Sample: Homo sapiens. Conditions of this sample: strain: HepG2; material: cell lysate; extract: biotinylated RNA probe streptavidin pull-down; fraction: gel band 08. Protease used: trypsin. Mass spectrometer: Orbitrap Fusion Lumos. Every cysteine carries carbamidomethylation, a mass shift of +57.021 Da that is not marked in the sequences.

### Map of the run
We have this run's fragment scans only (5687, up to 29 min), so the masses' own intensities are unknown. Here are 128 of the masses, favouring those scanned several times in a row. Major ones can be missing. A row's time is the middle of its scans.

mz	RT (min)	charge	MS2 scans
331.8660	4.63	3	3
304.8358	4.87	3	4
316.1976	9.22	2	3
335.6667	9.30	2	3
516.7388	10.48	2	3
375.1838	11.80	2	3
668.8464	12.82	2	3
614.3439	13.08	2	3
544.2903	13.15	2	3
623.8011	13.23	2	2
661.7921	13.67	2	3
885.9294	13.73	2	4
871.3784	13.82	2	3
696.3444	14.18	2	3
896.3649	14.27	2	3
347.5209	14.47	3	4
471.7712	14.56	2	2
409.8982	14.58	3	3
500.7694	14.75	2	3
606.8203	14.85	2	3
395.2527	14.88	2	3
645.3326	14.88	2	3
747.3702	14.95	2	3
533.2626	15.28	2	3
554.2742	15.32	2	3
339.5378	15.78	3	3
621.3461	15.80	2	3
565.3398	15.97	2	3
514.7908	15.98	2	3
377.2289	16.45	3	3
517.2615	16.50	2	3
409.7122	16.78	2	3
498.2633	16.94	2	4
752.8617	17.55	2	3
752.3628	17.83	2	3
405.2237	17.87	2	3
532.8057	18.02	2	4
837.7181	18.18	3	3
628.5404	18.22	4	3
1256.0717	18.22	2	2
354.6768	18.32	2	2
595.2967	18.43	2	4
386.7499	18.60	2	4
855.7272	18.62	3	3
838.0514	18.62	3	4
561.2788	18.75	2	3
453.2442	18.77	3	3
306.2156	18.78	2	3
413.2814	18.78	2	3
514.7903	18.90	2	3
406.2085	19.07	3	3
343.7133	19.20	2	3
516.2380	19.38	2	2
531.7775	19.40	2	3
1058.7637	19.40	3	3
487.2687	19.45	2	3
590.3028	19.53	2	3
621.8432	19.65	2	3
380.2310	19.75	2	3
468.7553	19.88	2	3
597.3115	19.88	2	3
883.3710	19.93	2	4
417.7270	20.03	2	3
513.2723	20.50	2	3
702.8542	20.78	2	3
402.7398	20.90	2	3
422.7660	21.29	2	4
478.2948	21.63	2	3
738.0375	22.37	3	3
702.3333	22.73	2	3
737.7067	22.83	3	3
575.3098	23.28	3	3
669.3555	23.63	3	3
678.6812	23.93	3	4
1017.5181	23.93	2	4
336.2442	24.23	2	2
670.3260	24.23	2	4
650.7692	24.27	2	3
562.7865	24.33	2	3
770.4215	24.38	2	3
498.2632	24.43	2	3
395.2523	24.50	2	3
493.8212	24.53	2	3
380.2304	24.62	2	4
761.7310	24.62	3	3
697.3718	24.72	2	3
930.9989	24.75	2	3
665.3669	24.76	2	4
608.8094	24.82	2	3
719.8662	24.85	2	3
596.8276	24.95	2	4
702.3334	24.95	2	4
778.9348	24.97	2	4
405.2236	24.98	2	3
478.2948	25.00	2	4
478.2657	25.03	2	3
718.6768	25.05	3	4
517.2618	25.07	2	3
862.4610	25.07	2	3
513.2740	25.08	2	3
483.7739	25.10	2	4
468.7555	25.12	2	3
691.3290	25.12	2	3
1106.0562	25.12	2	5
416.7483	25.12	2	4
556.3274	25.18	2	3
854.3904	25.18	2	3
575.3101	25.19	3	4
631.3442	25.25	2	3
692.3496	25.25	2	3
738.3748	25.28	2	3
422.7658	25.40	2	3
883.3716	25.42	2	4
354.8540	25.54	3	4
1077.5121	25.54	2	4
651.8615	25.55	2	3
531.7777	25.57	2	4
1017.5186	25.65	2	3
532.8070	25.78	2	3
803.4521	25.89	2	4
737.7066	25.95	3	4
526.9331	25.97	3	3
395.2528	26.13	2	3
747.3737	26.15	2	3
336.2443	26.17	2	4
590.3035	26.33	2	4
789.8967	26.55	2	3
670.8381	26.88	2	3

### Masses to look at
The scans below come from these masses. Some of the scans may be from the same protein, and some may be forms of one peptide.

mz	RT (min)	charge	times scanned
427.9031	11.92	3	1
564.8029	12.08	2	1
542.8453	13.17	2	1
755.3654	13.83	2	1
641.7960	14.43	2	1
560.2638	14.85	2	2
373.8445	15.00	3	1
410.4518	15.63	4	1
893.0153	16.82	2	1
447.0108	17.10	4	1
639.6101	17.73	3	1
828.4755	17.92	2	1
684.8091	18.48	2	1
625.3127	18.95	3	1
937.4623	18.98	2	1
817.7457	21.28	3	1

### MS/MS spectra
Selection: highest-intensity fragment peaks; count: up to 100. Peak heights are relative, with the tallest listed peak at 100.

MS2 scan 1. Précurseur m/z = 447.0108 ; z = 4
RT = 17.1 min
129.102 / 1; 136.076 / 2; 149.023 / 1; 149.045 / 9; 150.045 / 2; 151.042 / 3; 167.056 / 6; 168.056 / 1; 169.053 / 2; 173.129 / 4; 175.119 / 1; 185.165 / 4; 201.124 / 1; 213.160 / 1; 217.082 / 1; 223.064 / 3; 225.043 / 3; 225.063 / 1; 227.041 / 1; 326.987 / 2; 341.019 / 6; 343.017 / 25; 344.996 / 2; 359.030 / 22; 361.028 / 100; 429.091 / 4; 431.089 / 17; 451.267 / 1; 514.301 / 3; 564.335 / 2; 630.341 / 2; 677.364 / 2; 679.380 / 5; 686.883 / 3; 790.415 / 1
Best match: VLTVINQTQKEN[Deamidated]LRK
Chance of being right: 0.20
Also possible: VLTVIN[Deamidated]QTQKENLRK, 0.15; VLTVINQ[Deamidated]TQKENLRK, 0.10; VLTVINQTQ[Deamidated]KENLRK, 0.10; something unlisted, 0.45
The site of the modification is ambiguous.
Protein: Large ribosomal subunit protein uL29 (RPL35, P42766), if the peptide is right
Assignments for the leading candidate: 630.341 y10++; 686.883 y11++; 213.160 b2; 129.102 y1-H2O; 514.301 y4-NH3; 185.165 a2

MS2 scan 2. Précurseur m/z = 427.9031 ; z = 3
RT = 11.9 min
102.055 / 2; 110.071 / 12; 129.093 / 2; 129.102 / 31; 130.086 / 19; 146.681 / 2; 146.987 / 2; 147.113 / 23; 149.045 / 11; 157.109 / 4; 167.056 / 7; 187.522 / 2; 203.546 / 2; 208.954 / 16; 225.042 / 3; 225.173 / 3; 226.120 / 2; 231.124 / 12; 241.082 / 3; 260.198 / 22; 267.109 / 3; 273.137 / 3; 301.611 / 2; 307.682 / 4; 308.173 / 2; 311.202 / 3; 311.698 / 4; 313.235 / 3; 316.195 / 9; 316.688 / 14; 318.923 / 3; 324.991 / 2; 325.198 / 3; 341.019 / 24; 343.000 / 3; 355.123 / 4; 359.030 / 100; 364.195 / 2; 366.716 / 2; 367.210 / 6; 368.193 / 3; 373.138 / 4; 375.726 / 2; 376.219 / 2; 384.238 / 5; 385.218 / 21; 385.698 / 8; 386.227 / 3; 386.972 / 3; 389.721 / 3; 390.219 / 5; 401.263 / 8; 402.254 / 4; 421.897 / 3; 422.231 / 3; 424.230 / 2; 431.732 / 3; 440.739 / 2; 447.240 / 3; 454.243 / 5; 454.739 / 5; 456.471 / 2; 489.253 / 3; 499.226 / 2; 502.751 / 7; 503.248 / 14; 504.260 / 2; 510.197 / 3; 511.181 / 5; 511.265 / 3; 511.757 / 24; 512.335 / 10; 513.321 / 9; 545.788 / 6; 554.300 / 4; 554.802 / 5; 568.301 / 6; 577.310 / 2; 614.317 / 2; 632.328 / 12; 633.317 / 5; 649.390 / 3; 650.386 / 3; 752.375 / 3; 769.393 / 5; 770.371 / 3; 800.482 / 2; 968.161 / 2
Best match: RLNKHEEN[Deamidated]LK
Chance of being right: 0.95
Protein: Large ribosomal subunit protein uL29 (RPL35, P42766)
Assignments: 147.113 y1; 260.198 y2; 504.260 y4; 633.317 y5; 770.371 y6; 384.238 b3; 512.335 b4; 649.390 b5; 325.198 b5++; 389.721 b6++; 454.243 b7++; 511.757 b8++; 568.301 b9++; 129.102 y1-H2O; 130.086 y1-NH3; 554.300 y9-H2O++; 367.210 b3-NH3; 316.195 b5-H2O++; 316.688 b5-NH3++; 502.751 b8-H2O++; 503.248 b8-NH3++; 421.897 parent-H2O+++; 422.231 parent-NH3+++; 511.181 int. HEEN[Deamidated]; 102.055 imm(E); 110.071 imm(H); 554.802 y9-H2O++ M+1

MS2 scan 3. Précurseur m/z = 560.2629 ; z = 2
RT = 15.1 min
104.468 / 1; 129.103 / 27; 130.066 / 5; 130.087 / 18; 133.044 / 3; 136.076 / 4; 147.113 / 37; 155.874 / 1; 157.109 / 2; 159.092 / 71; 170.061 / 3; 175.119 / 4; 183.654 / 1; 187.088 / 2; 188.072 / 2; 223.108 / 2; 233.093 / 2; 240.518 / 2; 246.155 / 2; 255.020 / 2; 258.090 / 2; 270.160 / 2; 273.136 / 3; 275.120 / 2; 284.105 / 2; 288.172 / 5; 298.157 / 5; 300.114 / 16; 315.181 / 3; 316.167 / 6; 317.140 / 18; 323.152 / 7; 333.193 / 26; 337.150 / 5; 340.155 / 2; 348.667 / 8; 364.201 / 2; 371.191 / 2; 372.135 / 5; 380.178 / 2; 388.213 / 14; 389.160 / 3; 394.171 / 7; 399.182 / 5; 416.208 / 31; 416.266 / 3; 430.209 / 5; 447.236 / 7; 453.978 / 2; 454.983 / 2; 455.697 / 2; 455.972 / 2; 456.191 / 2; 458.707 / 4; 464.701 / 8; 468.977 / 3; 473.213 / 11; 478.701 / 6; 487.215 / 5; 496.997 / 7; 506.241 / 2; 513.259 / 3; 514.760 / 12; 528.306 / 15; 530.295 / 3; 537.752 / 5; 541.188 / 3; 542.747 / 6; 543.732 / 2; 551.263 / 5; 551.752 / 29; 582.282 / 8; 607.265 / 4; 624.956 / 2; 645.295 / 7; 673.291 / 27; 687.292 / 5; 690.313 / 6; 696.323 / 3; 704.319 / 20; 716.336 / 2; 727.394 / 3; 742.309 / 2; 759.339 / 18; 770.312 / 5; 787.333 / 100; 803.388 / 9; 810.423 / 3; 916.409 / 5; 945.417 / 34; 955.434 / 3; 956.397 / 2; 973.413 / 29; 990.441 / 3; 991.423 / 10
Best match: CRVPCNWK
Chance of being right: 0.99
Protein: Midkine (MDK, P21741)
Assignments: 147.113 y1; 333.193 y2; 447.236 y3; 607.265 y4; 704.319 y5; 803.388 y6; 317.140 b2; 416.208 b3; 513.259 b4; 673.291 b5; 337.150 b5++; 787.333 b6; 394.171 b6++; 973.413 b7; 487.215 b7++; 129.103 y1-H2O; 130.087 y1-NH3; 315.181 y2-H2O; 316.167 y2-NH3; 430.209 y3-NH3; 687.292 y5-NH3; 300.114 b2-NH3; 399.182 b3-NH3; 770.312 b6-NH3; 956.397 b7-NH3; 478.701 b7-NH3++; 133.044 a1; 388.213 a3; 645.295 a5; 759.339 a6; 945.417 a7; 551.263 parent-H2O++; 551.752 parent-NH3++; 258.090 int. PC; 372.135 int. PCN; 159.092 imm(W)

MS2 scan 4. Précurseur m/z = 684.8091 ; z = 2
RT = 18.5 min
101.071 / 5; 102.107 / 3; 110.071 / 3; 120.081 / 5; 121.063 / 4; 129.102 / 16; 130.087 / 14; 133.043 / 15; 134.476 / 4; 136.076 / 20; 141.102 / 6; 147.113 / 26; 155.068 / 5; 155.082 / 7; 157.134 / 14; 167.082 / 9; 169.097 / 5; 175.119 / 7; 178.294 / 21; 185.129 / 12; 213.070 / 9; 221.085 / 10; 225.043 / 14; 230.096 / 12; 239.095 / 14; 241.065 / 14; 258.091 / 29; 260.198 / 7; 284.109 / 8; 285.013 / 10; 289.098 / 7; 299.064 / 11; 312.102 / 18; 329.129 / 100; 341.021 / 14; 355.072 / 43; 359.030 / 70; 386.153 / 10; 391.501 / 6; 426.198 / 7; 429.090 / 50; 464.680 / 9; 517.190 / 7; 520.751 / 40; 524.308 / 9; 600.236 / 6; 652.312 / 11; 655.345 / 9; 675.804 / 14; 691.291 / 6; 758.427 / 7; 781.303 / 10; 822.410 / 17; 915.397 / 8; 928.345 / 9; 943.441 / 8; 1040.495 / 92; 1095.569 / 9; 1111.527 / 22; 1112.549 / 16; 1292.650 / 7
Best match: CPAPCQMTYIK
Chance of being right: 0.99
Protein: Protein KPLCE (KPLCE, Q5T750)
Assignments: 147.113 y1; 260.198 y2; 524.308 y4; 655.345 y5; 943.441 y7; 1040.495 y8; 520.751 y8++; 1111.527 y9; 258.091 b2; 329.129 b3; 129.102 y1-H2O; 130.087 y1-NH3; 928.345 b8-H2O; 133.043 a1; 230.096 a2; 675.804 parent-H2O++; 141.102 int. PA-CO; 169.097 int. PA; 289.098 int. CQ; 386.153 int. PCQ; 517.190 int. PCQM; 781.303 int. PCQMTY; 101.071 imm(Q); 136.076 imm(Y)

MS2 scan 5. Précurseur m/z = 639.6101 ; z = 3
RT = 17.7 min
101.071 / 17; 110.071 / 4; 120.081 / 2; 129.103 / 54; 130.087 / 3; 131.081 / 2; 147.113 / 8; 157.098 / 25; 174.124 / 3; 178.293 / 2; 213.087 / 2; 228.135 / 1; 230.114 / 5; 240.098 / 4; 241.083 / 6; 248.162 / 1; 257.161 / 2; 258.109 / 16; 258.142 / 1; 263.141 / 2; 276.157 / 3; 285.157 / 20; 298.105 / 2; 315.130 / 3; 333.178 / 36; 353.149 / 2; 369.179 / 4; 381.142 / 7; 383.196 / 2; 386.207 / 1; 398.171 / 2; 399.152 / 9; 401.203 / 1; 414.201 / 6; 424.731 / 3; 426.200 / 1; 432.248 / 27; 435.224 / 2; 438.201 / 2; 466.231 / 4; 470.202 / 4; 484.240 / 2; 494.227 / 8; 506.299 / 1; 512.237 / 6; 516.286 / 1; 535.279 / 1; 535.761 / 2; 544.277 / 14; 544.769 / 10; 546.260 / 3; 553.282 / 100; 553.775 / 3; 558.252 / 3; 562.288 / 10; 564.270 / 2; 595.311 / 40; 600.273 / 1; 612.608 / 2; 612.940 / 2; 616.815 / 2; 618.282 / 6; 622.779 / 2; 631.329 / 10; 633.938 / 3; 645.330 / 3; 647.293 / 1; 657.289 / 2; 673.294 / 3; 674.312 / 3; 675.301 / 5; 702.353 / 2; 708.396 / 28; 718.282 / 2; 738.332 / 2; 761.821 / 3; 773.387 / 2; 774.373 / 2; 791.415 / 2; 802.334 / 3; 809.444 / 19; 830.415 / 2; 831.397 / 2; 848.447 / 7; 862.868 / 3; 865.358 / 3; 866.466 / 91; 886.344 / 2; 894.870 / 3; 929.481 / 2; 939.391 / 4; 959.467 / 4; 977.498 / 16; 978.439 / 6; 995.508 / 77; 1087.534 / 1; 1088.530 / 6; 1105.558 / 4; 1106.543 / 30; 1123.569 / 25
Best match: KGDQCEFLHEYDM[Oxidation]TK
Chance of being right: 0.90
Protein: Cleavage and polyadenylation specificity factor subunit 4 (CPSF4, O95639)
Assignments: 147.113 y1; 248.162 y2; 673.294 y5; 802.334 y6; 939.391 y7; 470.202 y7++; 600.273 y9++; 894.870 y14++; 718.282 b6; 865.358 b7; 978.439 b8; 558.252 b9++; 622.779 b10++; 761.821 b12++; 129.103 y1-H2O; 130.087 y1-NH3; 738.332 y6-CH4SO; 438.201 y7-CH4SO++; 862.868 y14-CH4SO++; 886.344 y14-NH3++; 618.282 parent-CH4SO+++; 633.938 parent-NH3+++; 101.071 imm(Q); 110.071 imm(H); 120.081 imm(F)

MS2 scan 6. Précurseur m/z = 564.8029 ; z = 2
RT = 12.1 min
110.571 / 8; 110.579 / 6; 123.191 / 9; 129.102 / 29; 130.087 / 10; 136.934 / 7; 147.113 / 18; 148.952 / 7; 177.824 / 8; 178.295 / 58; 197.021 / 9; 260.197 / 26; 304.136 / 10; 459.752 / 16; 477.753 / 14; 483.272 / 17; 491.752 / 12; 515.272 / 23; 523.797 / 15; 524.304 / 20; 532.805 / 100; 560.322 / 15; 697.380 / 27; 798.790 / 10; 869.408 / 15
Best match: VGM[Oxidation]KHYHLK
Chance of being right: 0.99
Protein: Large ribosomal subunit protein uL15 (RPL27A, P46776)
Assignments: 147.113 y1; 260.197 y2; 560.322 y4; 697.380 y5; 515.272 y8++; 304.136 b3; 869.408 b7; 491.752 b8++; 130.087 y1-NH3; 483.272 y8-CH4SO++; 129.102 a2; 532.805 parent-CH4SO++

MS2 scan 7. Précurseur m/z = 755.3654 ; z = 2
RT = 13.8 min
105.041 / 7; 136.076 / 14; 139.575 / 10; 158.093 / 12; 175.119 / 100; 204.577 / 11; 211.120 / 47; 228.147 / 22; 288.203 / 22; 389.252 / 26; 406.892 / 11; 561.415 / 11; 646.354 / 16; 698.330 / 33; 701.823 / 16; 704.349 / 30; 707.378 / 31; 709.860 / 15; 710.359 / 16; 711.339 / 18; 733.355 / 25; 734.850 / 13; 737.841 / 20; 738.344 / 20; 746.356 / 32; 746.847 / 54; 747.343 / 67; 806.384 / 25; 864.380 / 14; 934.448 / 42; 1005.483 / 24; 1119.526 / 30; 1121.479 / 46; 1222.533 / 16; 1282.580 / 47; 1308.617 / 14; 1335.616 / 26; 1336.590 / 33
Best match: ARYNAQCQETIR
Chance of being right: 0.99
Protein: Midkine (MDK, P21741)
Assignments: 175.119 y1; 288.203 y2; 389.252 y3; 646.354 y5; 806.384 y6; 934.448 y7; 1005.483 y8; 1119.526 y9; 1282.580 y10; 228.147 b2; 704.349 b6; 864.380 b7; 1121.479 b9; 1222.533 b10; 1335.616 b11; 158.093 y1-NH3; 711.339 y11-NH3++; 211.120 b2-NH3; 746.356 parent-H2O++; 746.847 parent-NH3++; 136.076 imm(Y); 747.343 parent-NH3++ M+1

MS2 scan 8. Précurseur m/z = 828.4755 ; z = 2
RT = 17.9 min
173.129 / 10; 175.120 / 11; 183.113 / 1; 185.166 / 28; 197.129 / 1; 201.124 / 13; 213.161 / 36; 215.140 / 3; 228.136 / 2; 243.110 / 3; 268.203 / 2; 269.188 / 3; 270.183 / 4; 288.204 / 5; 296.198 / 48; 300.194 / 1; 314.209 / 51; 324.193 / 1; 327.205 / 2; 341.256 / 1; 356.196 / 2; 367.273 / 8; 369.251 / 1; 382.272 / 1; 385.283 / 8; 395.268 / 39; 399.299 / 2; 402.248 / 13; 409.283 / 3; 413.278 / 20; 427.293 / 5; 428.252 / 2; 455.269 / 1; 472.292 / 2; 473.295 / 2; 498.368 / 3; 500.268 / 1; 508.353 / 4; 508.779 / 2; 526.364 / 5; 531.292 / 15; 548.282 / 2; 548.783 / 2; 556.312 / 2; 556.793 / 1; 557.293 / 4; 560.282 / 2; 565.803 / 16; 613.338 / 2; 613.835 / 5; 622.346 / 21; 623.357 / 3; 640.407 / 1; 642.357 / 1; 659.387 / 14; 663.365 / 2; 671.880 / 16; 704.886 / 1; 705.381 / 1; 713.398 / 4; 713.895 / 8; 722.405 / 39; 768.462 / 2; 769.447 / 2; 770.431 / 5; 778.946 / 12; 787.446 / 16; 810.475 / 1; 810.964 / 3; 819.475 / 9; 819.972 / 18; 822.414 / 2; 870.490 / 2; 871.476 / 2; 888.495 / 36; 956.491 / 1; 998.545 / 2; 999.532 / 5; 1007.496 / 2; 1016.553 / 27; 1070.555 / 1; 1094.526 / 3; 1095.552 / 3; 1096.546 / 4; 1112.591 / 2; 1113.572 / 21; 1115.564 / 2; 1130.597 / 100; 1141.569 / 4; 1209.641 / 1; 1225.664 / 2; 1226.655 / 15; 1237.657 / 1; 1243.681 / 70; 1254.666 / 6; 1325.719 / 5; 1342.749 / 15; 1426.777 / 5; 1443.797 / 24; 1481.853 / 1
Best match: VLTVINQTQKENLR
Chance of being right: 0.99
Protein: Large ribosomal subunit protein uL29 (RPL35, P42766)
Assignments: 175.120 y1; 288.204 y2; 402.248 y3; 531.292 y4; 659.387 y5; 787.446 y6; 888.495 y7; 1016.553 y8; 508.779 y8++; 1130.597 y9; 565.803 y9++; 1243.681 y10; 622.346 y10++; 1342.749 y11; 671.880 y11++; 1443.797 y12; 722.405 y12++; 778.946 y13++; 213.161 b2; 314.209 b3; 413.278 b4; 526.364 b5; 640.407 b6; 768.462 b7; 1481.853 b13; 642.357 y5-NH3; 870.490 y7-H2O; 871.476 y7-NH3; 998.545 y8-H2O; 999.532 y8-NH3; 500.268 y8-NH3++; 1112.591 y9-H2O; 1113.572 y9-NH3; 556.793 y9-H2O++; 557.293 y9-NH3++; 1225.664 y10-H2O; 1226.655 y10-NH3; 613.338 y10-H2O++; 613.835 y10-NH3++; 1325.719 y11-NH3; 663.365 y11-NH3++; 1426.777 y12-NH3; 713.398 y12-H2O++; 713.895 y12-NH3++; 296.198 b3-H2O; 395.268 b4-H2O; 508.353 b5-H2O; 185.166 a2; 385.283 a4; 498.368 a5; 819.475 parent-H2O++; 819.972 parent-NH3++; 173.129 int. TV-CO; 183.113 int. TV-H2O; 197.129 int. LT-H2O; 201.124 int. TV; 215.140 int. LT; 228.136 int. IN; 243.110 int. NQ; 327.205 int. VIN; 356.196 int. INQ; 427.293 int. LTVI; 428.252 int. TVIN

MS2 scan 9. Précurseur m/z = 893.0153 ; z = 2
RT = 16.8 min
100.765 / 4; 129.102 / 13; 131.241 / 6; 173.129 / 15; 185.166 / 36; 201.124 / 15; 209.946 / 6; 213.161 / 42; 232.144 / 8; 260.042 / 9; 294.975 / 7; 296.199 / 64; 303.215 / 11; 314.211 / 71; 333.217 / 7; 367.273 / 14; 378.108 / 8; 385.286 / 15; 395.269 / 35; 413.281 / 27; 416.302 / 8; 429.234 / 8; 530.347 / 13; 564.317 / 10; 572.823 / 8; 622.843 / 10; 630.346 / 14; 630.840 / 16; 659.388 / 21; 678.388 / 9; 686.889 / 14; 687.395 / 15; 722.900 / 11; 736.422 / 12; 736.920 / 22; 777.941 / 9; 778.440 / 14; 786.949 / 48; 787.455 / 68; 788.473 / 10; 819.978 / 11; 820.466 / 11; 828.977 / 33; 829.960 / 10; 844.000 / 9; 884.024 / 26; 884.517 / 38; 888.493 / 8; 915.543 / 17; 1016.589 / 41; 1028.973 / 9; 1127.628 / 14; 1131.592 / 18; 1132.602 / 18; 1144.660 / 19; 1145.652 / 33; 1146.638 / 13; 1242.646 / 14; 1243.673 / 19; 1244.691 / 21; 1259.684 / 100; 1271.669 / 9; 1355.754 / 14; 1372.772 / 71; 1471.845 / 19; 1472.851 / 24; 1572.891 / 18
Relative to scan 8, this peptide measures about 129.08 Da heavier. Recurring here: scan 8's b2, b3 and b4. Shifted by that mass, divided by the ion's charge: that scan's y9 to 1259.684 (y10 here), y9++ to 630.346 (y10++ here), y10 to 1372.772 (y11 here), y10++ to 686.889 (y11++ here), y11 to 1471.845 (y12 here).
Best match: VLTVIN[Deamidated]QTQKENLRK
Chance of being right: 0.70
Also possible: VLTVINQ[Deamidated]TQKENLRK, 0.30
The site of the modification is ambiguous.
Protein: Large ribosomal subunit protein uL29 (RPL35, P42766)
Assignments for the leading candidate: 303.215 y2; 416.302 y3; 530.347 y4; 659.388 y5; 915.543 y7; 1016.589 y8; 1144.660 y9; 1259.684 y10; 630.346 y10++; 1372.772 y11; 686.889 y11++; 1471.845 y12; 736.422 y12++; 1572.891 y13; 786.949 y13++; 213.161 b2; 314.211 b3; 413.281 b4; 819.978 b14++; 129.102 y1-H2O; 1127.628 y9-NH3; 564.317 y9-NH3++; 1242.646 y10-NH3; 1355.754 y11-NH3; 777.941 y13-H2O++; 778.440 y13-NH3++; 296.199 b3-H2O; 395.269 b4-H2O; 185.166 a2; 385.286 a4; 884.024 parent-H2O++; 884.517 parent-NH3++; 173.129 int. TV-CO; 201.124 int. TV; 687.395 y11++ M+1; 736.920 y12++ M+1; 787.455 y13++ M+1; 1472.851 y12 M+1

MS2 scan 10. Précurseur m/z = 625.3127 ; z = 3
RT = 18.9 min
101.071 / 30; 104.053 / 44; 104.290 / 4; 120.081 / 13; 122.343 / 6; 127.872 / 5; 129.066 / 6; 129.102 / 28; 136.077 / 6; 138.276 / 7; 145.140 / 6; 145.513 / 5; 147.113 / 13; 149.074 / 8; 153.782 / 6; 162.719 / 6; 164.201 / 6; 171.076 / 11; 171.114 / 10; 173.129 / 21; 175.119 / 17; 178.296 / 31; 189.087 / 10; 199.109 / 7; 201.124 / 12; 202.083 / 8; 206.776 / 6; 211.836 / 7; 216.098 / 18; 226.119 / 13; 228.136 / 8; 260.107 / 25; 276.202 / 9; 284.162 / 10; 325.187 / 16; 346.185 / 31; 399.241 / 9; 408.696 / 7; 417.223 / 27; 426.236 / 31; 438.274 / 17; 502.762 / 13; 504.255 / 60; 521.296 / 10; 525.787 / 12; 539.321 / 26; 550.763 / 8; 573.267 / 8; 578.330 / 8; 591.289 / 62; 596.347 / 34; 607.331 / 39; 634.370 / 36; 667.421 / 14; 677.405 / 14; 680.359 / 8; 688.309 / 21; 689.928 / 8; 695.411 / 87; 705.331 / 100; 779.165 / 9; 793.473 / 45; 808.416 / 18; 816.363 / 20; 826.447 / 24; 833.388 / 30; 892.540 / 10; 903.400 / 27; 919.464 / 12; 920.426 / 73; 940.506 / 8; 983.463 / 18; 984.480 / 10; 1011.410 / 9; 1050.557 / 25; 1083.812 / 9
Best match: TPQVIGVMQSQNSSAGNR
Chance of being right: 0.99
Protein: Cleavage and polyadenylation specificity factor subunit 4 (CPSF4, O95639)
Assignments: 175.119 y1; 346.185 y3; 417.223 y4; 504.255 y5; 591.289 y6; 705.331 y7; 833.388 y8; 920.426 y9; 199.109 b2; 426.236 b4; 539.321 b5; 596.347 b6; 695.411 b7; 826.447 b8; 688.309 y7-NH3; 816.363 y8-NH3; 903.400 y9-NH3; 578.330 b6-H2O; 677.405 b7-H2O; 171.114 a2; 667.421 a7; 129.066 int. AG; 202.083 int. NS; 216.098 int. QS; 226.119 int. PQ; 228.136 int. QV; 260.107 int. MQ; 325.187 int. PQV; 438.274 int. PQVI; 101.071 imm(Q); 104.053 imm(M)

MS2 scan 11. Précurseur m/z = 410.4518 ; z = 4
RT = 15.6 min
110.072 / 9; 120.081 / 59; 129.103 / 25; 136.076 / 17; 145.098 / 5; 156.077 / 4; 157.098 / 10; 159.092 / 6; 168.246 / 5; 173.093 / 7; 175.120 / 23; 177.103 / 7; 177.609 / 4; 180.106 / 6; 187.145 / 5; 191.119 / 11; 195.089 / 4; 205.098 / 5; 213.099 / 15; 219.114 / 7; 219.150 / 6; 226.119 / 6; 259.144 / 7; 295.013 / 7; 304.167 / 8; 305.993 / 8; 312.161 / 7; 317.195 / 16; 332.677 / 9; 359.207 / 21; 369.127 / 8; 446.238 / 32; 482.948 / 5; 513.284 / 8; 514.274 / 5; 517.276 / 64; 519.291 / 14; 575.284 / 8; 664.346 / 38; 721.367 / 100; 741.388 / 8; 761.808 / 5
Best match: unassigned

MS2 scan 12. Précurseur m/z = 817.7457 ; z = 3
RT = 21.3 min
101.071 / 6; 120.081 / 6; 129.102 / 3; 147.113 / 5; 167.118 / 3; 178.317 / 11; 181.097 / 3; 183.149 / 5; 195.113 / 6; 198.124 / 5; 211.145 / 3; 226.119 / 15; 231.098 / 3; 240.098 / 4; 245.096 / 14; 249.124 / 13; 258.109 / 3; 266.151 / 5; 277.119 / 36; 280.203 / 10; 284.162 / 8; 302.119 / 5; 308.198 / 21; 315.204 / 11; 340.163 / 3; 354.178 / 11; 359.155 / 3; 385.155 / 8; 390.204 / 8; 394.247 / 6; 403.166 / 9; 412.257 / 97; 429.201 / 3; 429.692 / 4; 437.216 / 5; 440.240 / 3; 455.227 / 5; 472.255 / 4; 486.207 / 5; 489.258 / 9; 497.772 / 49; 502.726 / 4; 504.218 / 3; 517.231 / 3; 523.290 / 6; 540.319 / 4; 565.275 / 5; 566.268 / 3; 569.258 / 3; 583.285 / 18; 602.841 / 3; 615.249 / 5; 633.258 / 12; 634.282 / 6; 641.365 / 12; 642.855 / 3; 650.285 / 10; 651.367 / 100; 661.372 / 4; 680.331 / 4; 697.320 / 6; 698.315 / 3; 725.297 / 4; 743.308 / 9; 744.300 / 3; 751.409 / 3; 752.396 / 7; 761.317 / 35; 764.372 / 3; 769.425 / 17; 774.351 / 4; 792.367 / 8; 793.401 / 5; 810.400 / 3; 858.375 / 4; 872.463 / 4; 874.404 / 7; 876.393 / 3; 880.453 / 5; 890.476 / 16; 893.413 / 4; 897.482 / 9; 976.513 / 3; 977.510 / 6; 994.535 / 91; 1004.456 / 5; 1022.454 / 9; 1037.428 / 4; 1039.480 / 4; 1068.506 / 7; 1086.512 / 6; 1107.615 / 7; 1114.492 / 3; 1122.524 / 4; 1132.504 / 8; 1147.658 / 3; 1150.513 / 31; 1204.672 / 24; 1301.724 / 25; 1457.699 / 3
Best match: FELPM[Oxidation]GTTEQPPLPQQTQPPAK
Chance of being right: 0.99
Protein: Cleavage and polyadenylation specificity factor subunit 4 (CPSF4, O95639)
Assignments: 147.113 y1; 315.204 y3; 412.257 y4; 540.319 y5; 641.365 y6; 769.425 y7; 897.482 y8; 994.535 y9; 497.772 y9++; 1107.615 y10; 1204.672 y11; 602.841 y11++; 1301.724 y12; 651.367 y12++; 277.119 b2; 390.204 b3; 792.367 b7; 893.413 b8; 1022.454 b9; 1150.513 b10; 1457.699 b13; 129.102 y1-H2O; 394.247 y4-H2O; 523.290 y5-NH3; 751.409 y7-H2O; 752.396 y7-NH3; 880.453 y8-NH3; 440.240 y8-H2O++; 977.510 y9-NH3; 489.258 y9-NH3++; 642.855 y12-NH3++; 774.351 b7-H2O; 1086.512 b10-CH4SO; 1132.504 b10-H2O; 249.124 a2; 764.372 a7; 1122.524 a10; 167.118 int. PP-CO; 183.149 int. LP-CO; 195.113 int. PP; 198.124 int. QP-CO; 211.145 int. LP; 226.119 int. QP; 231.098 int. TE; 240.098 int. EQ-H2O; 245.096 int. PM[Oxidation]; 258.109 int. EQ; 266.151 int. PPA; 302.119 int. PM[Oxidation]G; 308.198 int. PPL; 354.178 int. PQQ; 359.155 int. TEQ; 403.166 int. PM[Oxidation]GT; 455.227 int. PQQT; 504.218 int. PM[Oxidation]GTT; 583.285 int. PQQTQ; 633.258 int. PM[Oxidation]GTTE; 661.372 int. PPLPQQ; 101.071 imm(Q); 120.081 imm(F)

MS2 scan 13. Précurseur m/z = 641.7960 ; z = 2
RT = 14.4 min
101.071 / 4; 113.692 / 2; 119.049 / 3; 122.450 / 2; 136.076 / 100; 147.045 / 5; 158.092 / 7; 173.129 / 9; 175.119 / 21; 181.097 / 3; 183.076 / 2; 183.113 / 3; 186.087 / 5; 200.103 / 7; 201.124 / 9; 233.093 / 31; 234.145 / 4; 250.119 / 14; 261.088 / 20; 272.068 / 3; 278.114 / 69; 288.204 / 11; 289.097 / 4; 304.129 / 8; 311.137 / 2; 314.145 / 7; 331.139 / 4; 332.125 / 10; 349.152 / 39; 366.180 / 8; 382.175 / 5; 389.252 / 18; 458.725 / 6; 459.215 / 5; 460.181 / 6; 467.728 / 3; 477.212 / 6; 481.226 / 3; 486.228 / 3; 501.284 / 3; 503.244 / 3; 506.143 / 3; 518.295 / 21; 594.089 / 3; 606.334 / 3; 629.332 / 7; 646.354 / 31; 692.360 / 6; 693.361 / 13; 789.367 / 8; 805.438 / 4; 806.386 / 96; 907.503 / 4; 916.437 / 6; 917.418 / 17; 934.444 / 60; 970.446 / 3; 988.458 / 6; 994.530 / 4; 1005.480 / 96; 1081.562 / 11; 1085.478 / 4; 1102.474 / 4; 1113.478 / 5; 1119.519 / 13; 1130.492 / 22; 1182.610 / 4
Relative to scan 7, the neutral mass is about 227.14 Da lighter. Shared peaks include scan 7's y1, y2, y3, y5, y6, y7, y8 and y9. Moved by the same mass: that scan's b6 to 477.212 (b4 here).
Best match: YNAQCQETIR
Chance of being right: 0.99
Protein: Midkine (MDK, P21741)
Assignments: 175.119 y1; 288.204 y2; 389.252 y3; 518.295 y4; 646.354 y5; 806.386 y6; 934.444 y7; 467.728 y7++; 1005.480 y8; 503.244 y8++; 1119.519 y9; 278.114 b2; 349.152 b3; 477.212 b4; 158.092 y1-NH3; 629.332 y5-NH3; 916.437 y7-H2O; 917.418 y7-NH3; 458.725 y7-H2O++; 459.215 y7-NH3++; 988.458 y8-NH3; 261.088 b2-NH3; 331.139 b3-H2O; 332.125 b3-NH3; 460.181 b4-NH3; 250.119 a2; 186.087 int. NA; 200.103 int. AQ; 289.097 int. QC; 314.145 int. NAQ; 101.071 imm(Q); 136.076 imm(Y)

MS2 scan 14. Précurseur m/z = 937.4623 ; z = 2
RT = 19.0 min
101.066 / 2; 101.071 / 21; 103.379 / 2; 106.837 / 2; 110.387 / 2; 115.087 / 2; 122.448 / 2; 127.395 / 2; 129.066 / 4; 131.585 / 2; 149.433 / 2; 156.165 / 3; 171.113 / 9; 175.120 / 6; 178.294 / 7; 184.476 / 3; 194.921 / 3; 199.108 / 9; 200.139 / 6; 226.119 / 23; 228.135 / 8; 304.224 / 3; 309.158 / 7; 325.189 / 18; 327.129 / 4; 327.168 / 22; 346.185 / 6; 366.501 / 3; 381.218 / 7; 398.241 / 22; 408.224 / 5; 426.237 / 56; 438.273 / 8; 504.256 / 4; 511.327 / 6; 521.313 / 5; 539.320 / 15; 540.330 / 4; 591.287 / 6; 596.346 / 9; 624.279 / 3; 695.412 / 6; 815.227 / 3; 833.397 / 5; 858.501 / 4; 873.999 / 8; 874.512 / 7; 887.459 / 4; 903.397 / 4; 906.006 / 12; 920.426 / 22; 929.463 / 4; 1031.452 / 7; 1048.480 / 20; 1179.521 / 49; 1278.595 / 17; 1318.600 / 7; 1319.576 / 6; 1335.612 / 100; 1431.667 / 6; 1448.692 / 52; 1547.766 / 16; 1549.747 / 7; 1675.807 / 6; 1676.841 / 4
The same neutral mass as scan 10, in a different charge state and at about the same time. Shared peaks include that scan's b6, b7, y1, y3, y5, y6, y8 and y9.
Best match: TPQVIGVMQSQNSSAGNR
Chance of being right: 0.99
Protein: Cleavage and polyadenylation specificity factor subunit 4 (CPSF4, O95639)
Assignments: 175.120 y1; 346.185 y3; 504.256 y5; 591.287 y6; 833.397 y8; 920.426 y9; 1048.480 y10; 1179.521 y11; 1278.595 y12; 1335.612 y13; 1448.692 y14; 1547.766 y15; 199.108 b2; 327.168 b3; 426.237 b4; 539.320 b5; 596.346 b6; 695.412 b7; 903.397 y9-NH3; 1031.452 y10-NH3; 1431.667 y14-NH3; 309.158 b3-H2O; 408.224 b4-H2O; 521.313 b5-H2O; 171.113 a2; 398.241 a4; 511.327 a5; 129.066 int. AG; 200.139 int. QV-CO; 226.119 int. PQ; 228.135 int. QV; 325.189 int. PQV; 438.273 int. PQVI; 101.071 imm(Q)

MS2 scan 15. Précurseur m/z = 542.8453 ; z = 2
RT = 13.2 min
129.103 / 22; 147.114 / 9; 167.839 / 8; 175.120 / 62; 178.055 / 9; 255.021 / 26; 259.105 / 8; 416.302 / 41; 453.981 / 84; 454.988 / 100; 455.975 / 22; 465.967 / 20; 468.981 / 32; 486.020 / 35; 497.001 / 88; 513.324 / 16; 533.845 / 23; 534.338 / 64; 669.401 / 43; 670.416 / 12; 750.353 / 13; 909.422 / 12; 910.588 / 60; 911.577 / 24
Best match: unassigned

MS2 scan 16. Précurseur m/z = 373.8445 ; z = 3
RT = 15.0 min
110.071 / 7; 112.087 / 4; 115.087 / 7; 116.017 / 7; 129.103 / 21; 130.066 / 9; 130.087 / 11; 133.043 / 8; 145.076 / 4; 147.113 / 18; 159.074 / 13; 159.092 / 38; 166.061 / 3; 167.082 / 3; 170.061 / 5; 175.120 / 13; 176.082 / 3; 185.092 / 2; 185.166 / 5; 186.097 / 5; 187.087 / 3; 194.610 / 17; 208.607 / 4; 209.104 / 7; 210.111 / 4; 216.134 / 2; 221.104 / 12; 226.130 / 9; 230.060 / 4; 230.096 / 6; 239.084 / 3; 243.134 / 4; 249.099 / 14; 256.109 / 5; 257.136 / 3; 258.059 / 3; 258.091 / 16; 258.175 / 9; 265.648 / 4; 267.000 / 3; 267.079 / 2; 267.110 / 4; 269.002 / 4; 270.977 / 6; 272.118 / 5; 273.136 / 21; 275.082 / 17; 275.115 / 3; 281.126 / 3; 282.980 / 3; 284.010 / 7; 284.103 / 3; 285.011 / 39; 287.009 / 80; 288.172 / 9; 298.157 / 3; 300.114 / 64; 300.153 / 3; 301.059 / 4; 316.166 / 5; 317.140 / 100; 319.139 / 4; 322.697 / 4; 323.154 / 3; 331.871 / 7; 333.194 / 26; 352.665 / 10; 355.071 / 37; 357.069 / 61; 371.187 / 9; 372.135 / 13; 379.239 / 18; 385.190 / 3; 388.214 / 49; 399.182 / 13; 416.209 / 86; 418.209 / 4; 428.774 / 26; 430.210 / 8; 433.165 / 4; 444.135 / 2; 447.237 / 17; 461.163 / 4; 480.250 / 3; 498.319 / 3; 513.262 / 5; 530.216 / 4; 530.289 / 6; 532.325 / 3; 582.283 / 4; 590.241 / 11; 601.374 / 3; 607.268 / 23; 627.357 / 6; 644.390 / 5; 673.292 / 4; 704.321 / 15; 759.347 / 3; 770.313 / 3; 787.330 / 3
Same neutral mass as scan 3, at another charge and at about the same time. Shared peaks include that scan's b4, b5, b6, y1, y2, y3, y4 and y5.
Best match: CRVPCNWK
Chance of being right: 0.99
Protein: Midkine (MDK, P21741)
Assignments: 147.113 y1; 333.194 y2; 447.237 y3; 607.268 y4; 704.321 y5; 352.665 y5++; 480.250 y7++; 317.140 b2; 159.074 b2++; 416.209 b3; 208.607 b3++; 513.262 b4; 257.136 b4++; 673.292 b5; 787.330 b6; 129.103 y1-H2O; 130.087 y1-NH3; 316.166 y2-NH3; 430.210 y3-NH3; 590.241 y4-NH3; 300.114 b2-NH3; 399.182 b3-NH3; 770.313 b6-NH3; 133.043 a1; 388.214 a3; 759.347 a6; 230.096 int. PC-CO; 258.091 int. PC; 275.082 int. CN; 372.135 int. PCN; 461.163 int. CNW; 112.087 imm(R-NH3); 159.092 imm(W)

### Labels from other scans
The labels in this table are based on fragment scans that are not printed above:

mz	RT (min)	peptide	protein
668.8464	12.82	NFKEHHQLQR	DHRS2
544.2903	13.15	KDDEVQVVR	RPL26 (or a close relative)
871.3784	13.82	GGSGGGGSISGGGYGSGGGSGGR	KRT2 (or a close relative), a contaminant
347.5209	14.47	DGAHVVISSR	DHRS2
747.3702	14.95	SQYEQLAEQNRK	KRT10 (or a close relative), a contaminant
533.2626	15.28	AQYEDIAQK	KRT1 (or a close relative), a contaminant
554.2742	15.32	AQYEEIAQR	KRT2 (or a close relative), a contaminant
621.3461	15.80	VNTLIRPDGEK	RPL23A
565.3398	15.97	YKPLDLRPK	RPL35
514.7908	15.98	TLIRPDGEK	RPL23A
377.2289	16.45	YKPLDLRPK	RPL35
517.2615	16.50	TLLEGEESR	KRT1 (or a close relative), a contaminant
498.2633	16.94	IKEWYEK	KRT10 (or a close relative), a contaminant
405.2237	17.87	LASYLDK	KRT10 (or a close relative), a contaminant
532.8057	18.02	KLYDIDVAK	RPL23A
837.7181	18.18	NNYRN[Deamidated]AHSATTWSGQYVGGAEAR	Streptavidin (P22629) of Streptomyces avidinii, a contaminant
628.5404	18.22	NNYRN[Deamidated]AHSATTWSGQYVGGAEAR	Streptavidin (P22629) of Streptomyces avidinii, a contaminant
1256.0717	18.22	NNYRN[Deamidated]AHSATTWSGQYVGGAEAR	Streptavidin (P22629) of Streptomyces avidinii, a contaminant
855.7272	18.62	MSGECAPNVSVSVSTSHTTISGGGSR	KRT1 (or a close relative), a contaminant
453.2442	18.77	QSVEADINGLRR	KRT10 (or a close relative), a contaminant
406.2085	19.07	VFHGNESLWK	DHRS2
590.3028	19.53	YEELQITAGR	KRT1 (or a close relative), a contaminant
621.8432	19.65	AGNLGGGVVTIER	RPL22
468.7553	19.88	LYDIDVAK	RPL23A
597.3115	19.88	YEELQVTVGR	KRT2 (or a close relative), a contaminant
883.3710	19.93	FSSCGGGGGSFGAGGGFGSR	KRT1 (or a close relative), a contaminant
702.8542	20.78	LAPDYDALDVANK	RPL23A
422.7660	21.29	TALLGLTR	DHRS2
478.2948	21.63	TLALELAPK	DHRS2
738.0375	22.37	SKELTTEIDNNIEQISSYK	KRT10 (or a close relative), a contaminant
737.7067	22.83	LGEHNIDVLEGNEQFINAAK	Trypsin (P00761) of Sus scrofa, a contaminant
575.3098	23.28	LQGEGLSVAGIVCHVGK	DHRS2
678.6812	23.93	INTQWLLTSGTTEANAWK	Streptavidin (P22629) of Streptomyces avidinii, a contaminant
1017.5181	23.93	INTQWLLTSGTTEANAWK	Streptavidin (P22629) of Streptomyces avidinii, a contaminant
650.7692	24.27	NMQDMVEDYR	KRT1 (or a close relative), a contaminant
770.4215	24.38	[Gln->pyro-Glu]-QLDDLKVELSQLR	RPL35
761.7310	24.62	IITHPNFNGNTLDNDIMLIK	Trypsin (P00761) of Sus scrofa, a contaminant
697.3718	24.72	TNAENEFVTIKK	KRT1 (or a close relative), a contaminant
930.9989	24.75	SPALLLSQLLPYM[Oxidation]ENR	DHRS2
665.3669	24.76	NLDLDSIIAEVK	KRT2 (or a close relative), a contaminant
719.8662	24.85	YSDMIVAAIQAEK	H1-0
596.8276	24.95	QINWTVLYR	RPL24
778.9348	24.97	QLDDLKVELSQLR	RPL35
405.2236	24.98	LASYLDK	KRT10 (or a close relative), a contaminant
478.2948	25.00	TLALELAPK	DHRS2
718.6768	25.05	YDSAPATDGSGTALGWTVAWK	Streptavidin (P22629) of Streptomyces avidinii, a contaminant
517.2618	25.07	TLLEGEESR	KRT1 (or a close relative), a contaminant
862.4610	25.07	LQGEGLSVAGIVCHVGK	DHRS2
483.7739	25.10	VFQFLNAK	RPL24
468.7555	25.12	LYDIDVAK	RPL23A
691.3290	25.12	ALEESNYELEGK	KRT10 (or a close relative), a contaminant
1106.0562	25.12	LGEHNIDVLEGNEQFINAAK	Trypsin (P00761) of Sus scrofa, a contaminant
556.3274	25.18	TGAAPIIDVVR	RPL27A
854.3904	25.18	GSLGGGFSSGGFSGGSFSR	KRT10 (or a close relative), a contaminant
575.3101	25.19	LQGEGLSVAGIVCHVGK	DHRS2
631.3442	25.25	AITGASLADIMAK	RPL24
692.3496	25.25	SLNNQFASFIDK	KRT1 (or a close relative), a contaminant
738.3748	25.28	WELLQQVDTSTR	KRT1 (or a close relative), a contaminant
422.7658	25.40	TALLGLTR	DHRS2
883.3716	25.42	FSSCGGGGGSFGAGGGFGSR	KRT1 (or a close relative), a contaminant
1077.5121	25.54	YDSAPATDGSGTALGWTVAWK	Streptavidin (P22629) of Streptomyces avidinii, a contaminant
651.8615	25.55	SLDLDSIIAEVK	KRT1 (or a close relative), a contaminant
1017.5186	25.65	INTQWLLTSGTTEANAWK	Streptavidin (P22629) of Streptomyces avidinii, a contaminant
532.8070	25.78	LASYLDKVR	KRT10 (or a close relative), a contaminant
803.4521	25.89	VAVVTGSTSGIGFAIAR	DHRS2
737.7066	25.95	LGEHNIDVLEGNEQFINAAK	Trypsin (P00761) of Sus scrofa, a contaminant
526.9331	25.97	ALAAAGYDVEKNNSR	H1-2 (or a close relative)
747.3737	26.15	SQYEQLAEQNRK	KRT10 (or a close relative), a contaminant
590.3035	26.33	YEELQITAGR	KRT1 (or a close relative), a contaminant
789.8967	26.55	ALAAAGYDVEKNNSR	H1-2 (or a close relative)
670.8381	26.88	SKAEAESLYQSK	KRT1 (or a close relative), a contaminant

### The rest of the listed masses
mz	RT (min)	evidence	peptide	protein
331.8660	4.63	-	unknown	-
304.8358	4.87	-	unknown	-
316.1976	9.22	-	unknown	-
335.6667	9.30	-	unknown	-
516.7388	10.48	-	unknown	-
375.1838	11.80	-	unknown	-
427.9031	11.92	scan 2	RLNKHEEN[Deamidated]LK	RPL35
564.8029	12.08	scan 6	VGM[Oxidation]KHYHLK	RPL27A
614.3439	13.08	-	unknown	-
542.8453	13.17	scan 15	unknown	-
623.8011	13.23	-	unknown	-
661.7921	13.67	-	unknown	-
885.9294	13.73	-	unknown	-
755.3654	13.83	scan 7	ARYNAQCQETIR	MDK
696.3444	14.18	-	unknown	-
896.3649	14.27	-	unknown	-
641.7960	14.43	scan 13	YNAQCQETIR	MDK
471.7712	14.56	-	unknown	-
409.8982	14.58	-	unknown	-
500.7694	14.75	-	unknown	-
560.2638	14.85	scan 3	CRVPCNWK	MDK
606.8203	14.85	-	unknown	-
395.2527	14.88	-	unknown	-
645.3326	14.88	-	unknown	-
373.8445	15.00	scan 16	CRVPCNWK	MDK
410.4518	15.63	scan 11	unknown	-
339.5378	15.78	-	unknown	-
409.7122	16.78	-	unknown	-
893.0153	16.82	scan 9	VLTVIN[Deamidated]QTQKENLRK (site uncertain)	RPL35
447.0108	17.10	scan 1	VLTVINQTQKEN[Deamidated]LRK (only a guess)	RPL35, if the peptide is right
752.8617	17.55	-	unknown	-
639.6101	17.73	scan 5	KGDQCEFLHEYDM[Oxidation]TK	CPSF4
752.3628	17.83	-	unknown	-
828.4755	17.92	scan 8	VLTVINQTQKENLR	RPL35
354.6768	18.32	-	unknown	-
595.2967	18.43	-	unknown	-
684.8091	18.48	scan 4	CPAPCQMTYIK	KPLCE
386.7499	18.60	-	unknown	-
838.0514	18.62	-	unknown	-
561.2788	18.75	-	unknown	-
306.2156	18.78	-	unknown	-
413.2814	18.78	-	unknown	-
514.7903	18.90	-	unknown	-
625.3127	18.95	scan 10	TPQVIGVMQSQNSSAGNR	CPSF4
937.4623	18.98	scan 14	TPQVIGVMQSQNSSAGNR	CPSF4
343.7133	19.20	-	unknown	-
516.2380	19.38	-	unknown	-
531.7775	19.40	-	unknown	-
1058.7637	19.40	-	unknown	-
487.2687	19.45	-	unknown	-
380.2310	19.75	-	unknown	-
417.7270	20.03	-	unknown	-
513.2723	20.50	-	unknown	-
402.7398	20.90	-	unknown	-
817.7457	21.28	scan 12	FELPM[Oxidation]GTTEQPPLPQQTQPPAK	CPSF4
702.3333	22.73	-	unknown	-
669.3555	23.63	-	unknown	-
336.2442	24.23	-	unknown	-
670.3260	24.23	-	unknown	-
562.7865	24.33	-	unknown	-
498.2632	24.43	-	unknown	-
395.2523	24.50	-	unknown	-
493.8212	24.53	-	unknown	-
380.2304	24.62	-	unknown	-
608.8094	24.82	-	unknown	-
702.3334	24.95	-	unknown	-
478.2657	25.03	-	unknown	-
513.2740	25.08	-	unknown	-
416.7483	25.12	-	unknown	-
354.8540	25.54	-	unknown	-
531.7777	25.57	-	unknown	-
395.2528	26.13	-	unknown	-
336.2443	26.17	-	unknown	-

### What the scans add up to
- Scans 2, 8 and 9: 3 peptides of Large ribosomal subunit protein uL29 (RPL35, P42766). These scans cover residues 57-71 and 94-103 of its 123 residues. Scan 1 may belong here too.
- Scans 3, 7, 13 and 16: 3 peptides of Midkine (MDK, P21741). These scans cover residues 70-77 and 110-121 of its 143 residues.
- Scans 5, 10, 12 and 14: 3 peptides of Cleavage and polyadenylation specificity factor subunit 4 (CPSF4, O95639). These scans cover residues 78-92, 169-190 and 218-235 of its 269 residues.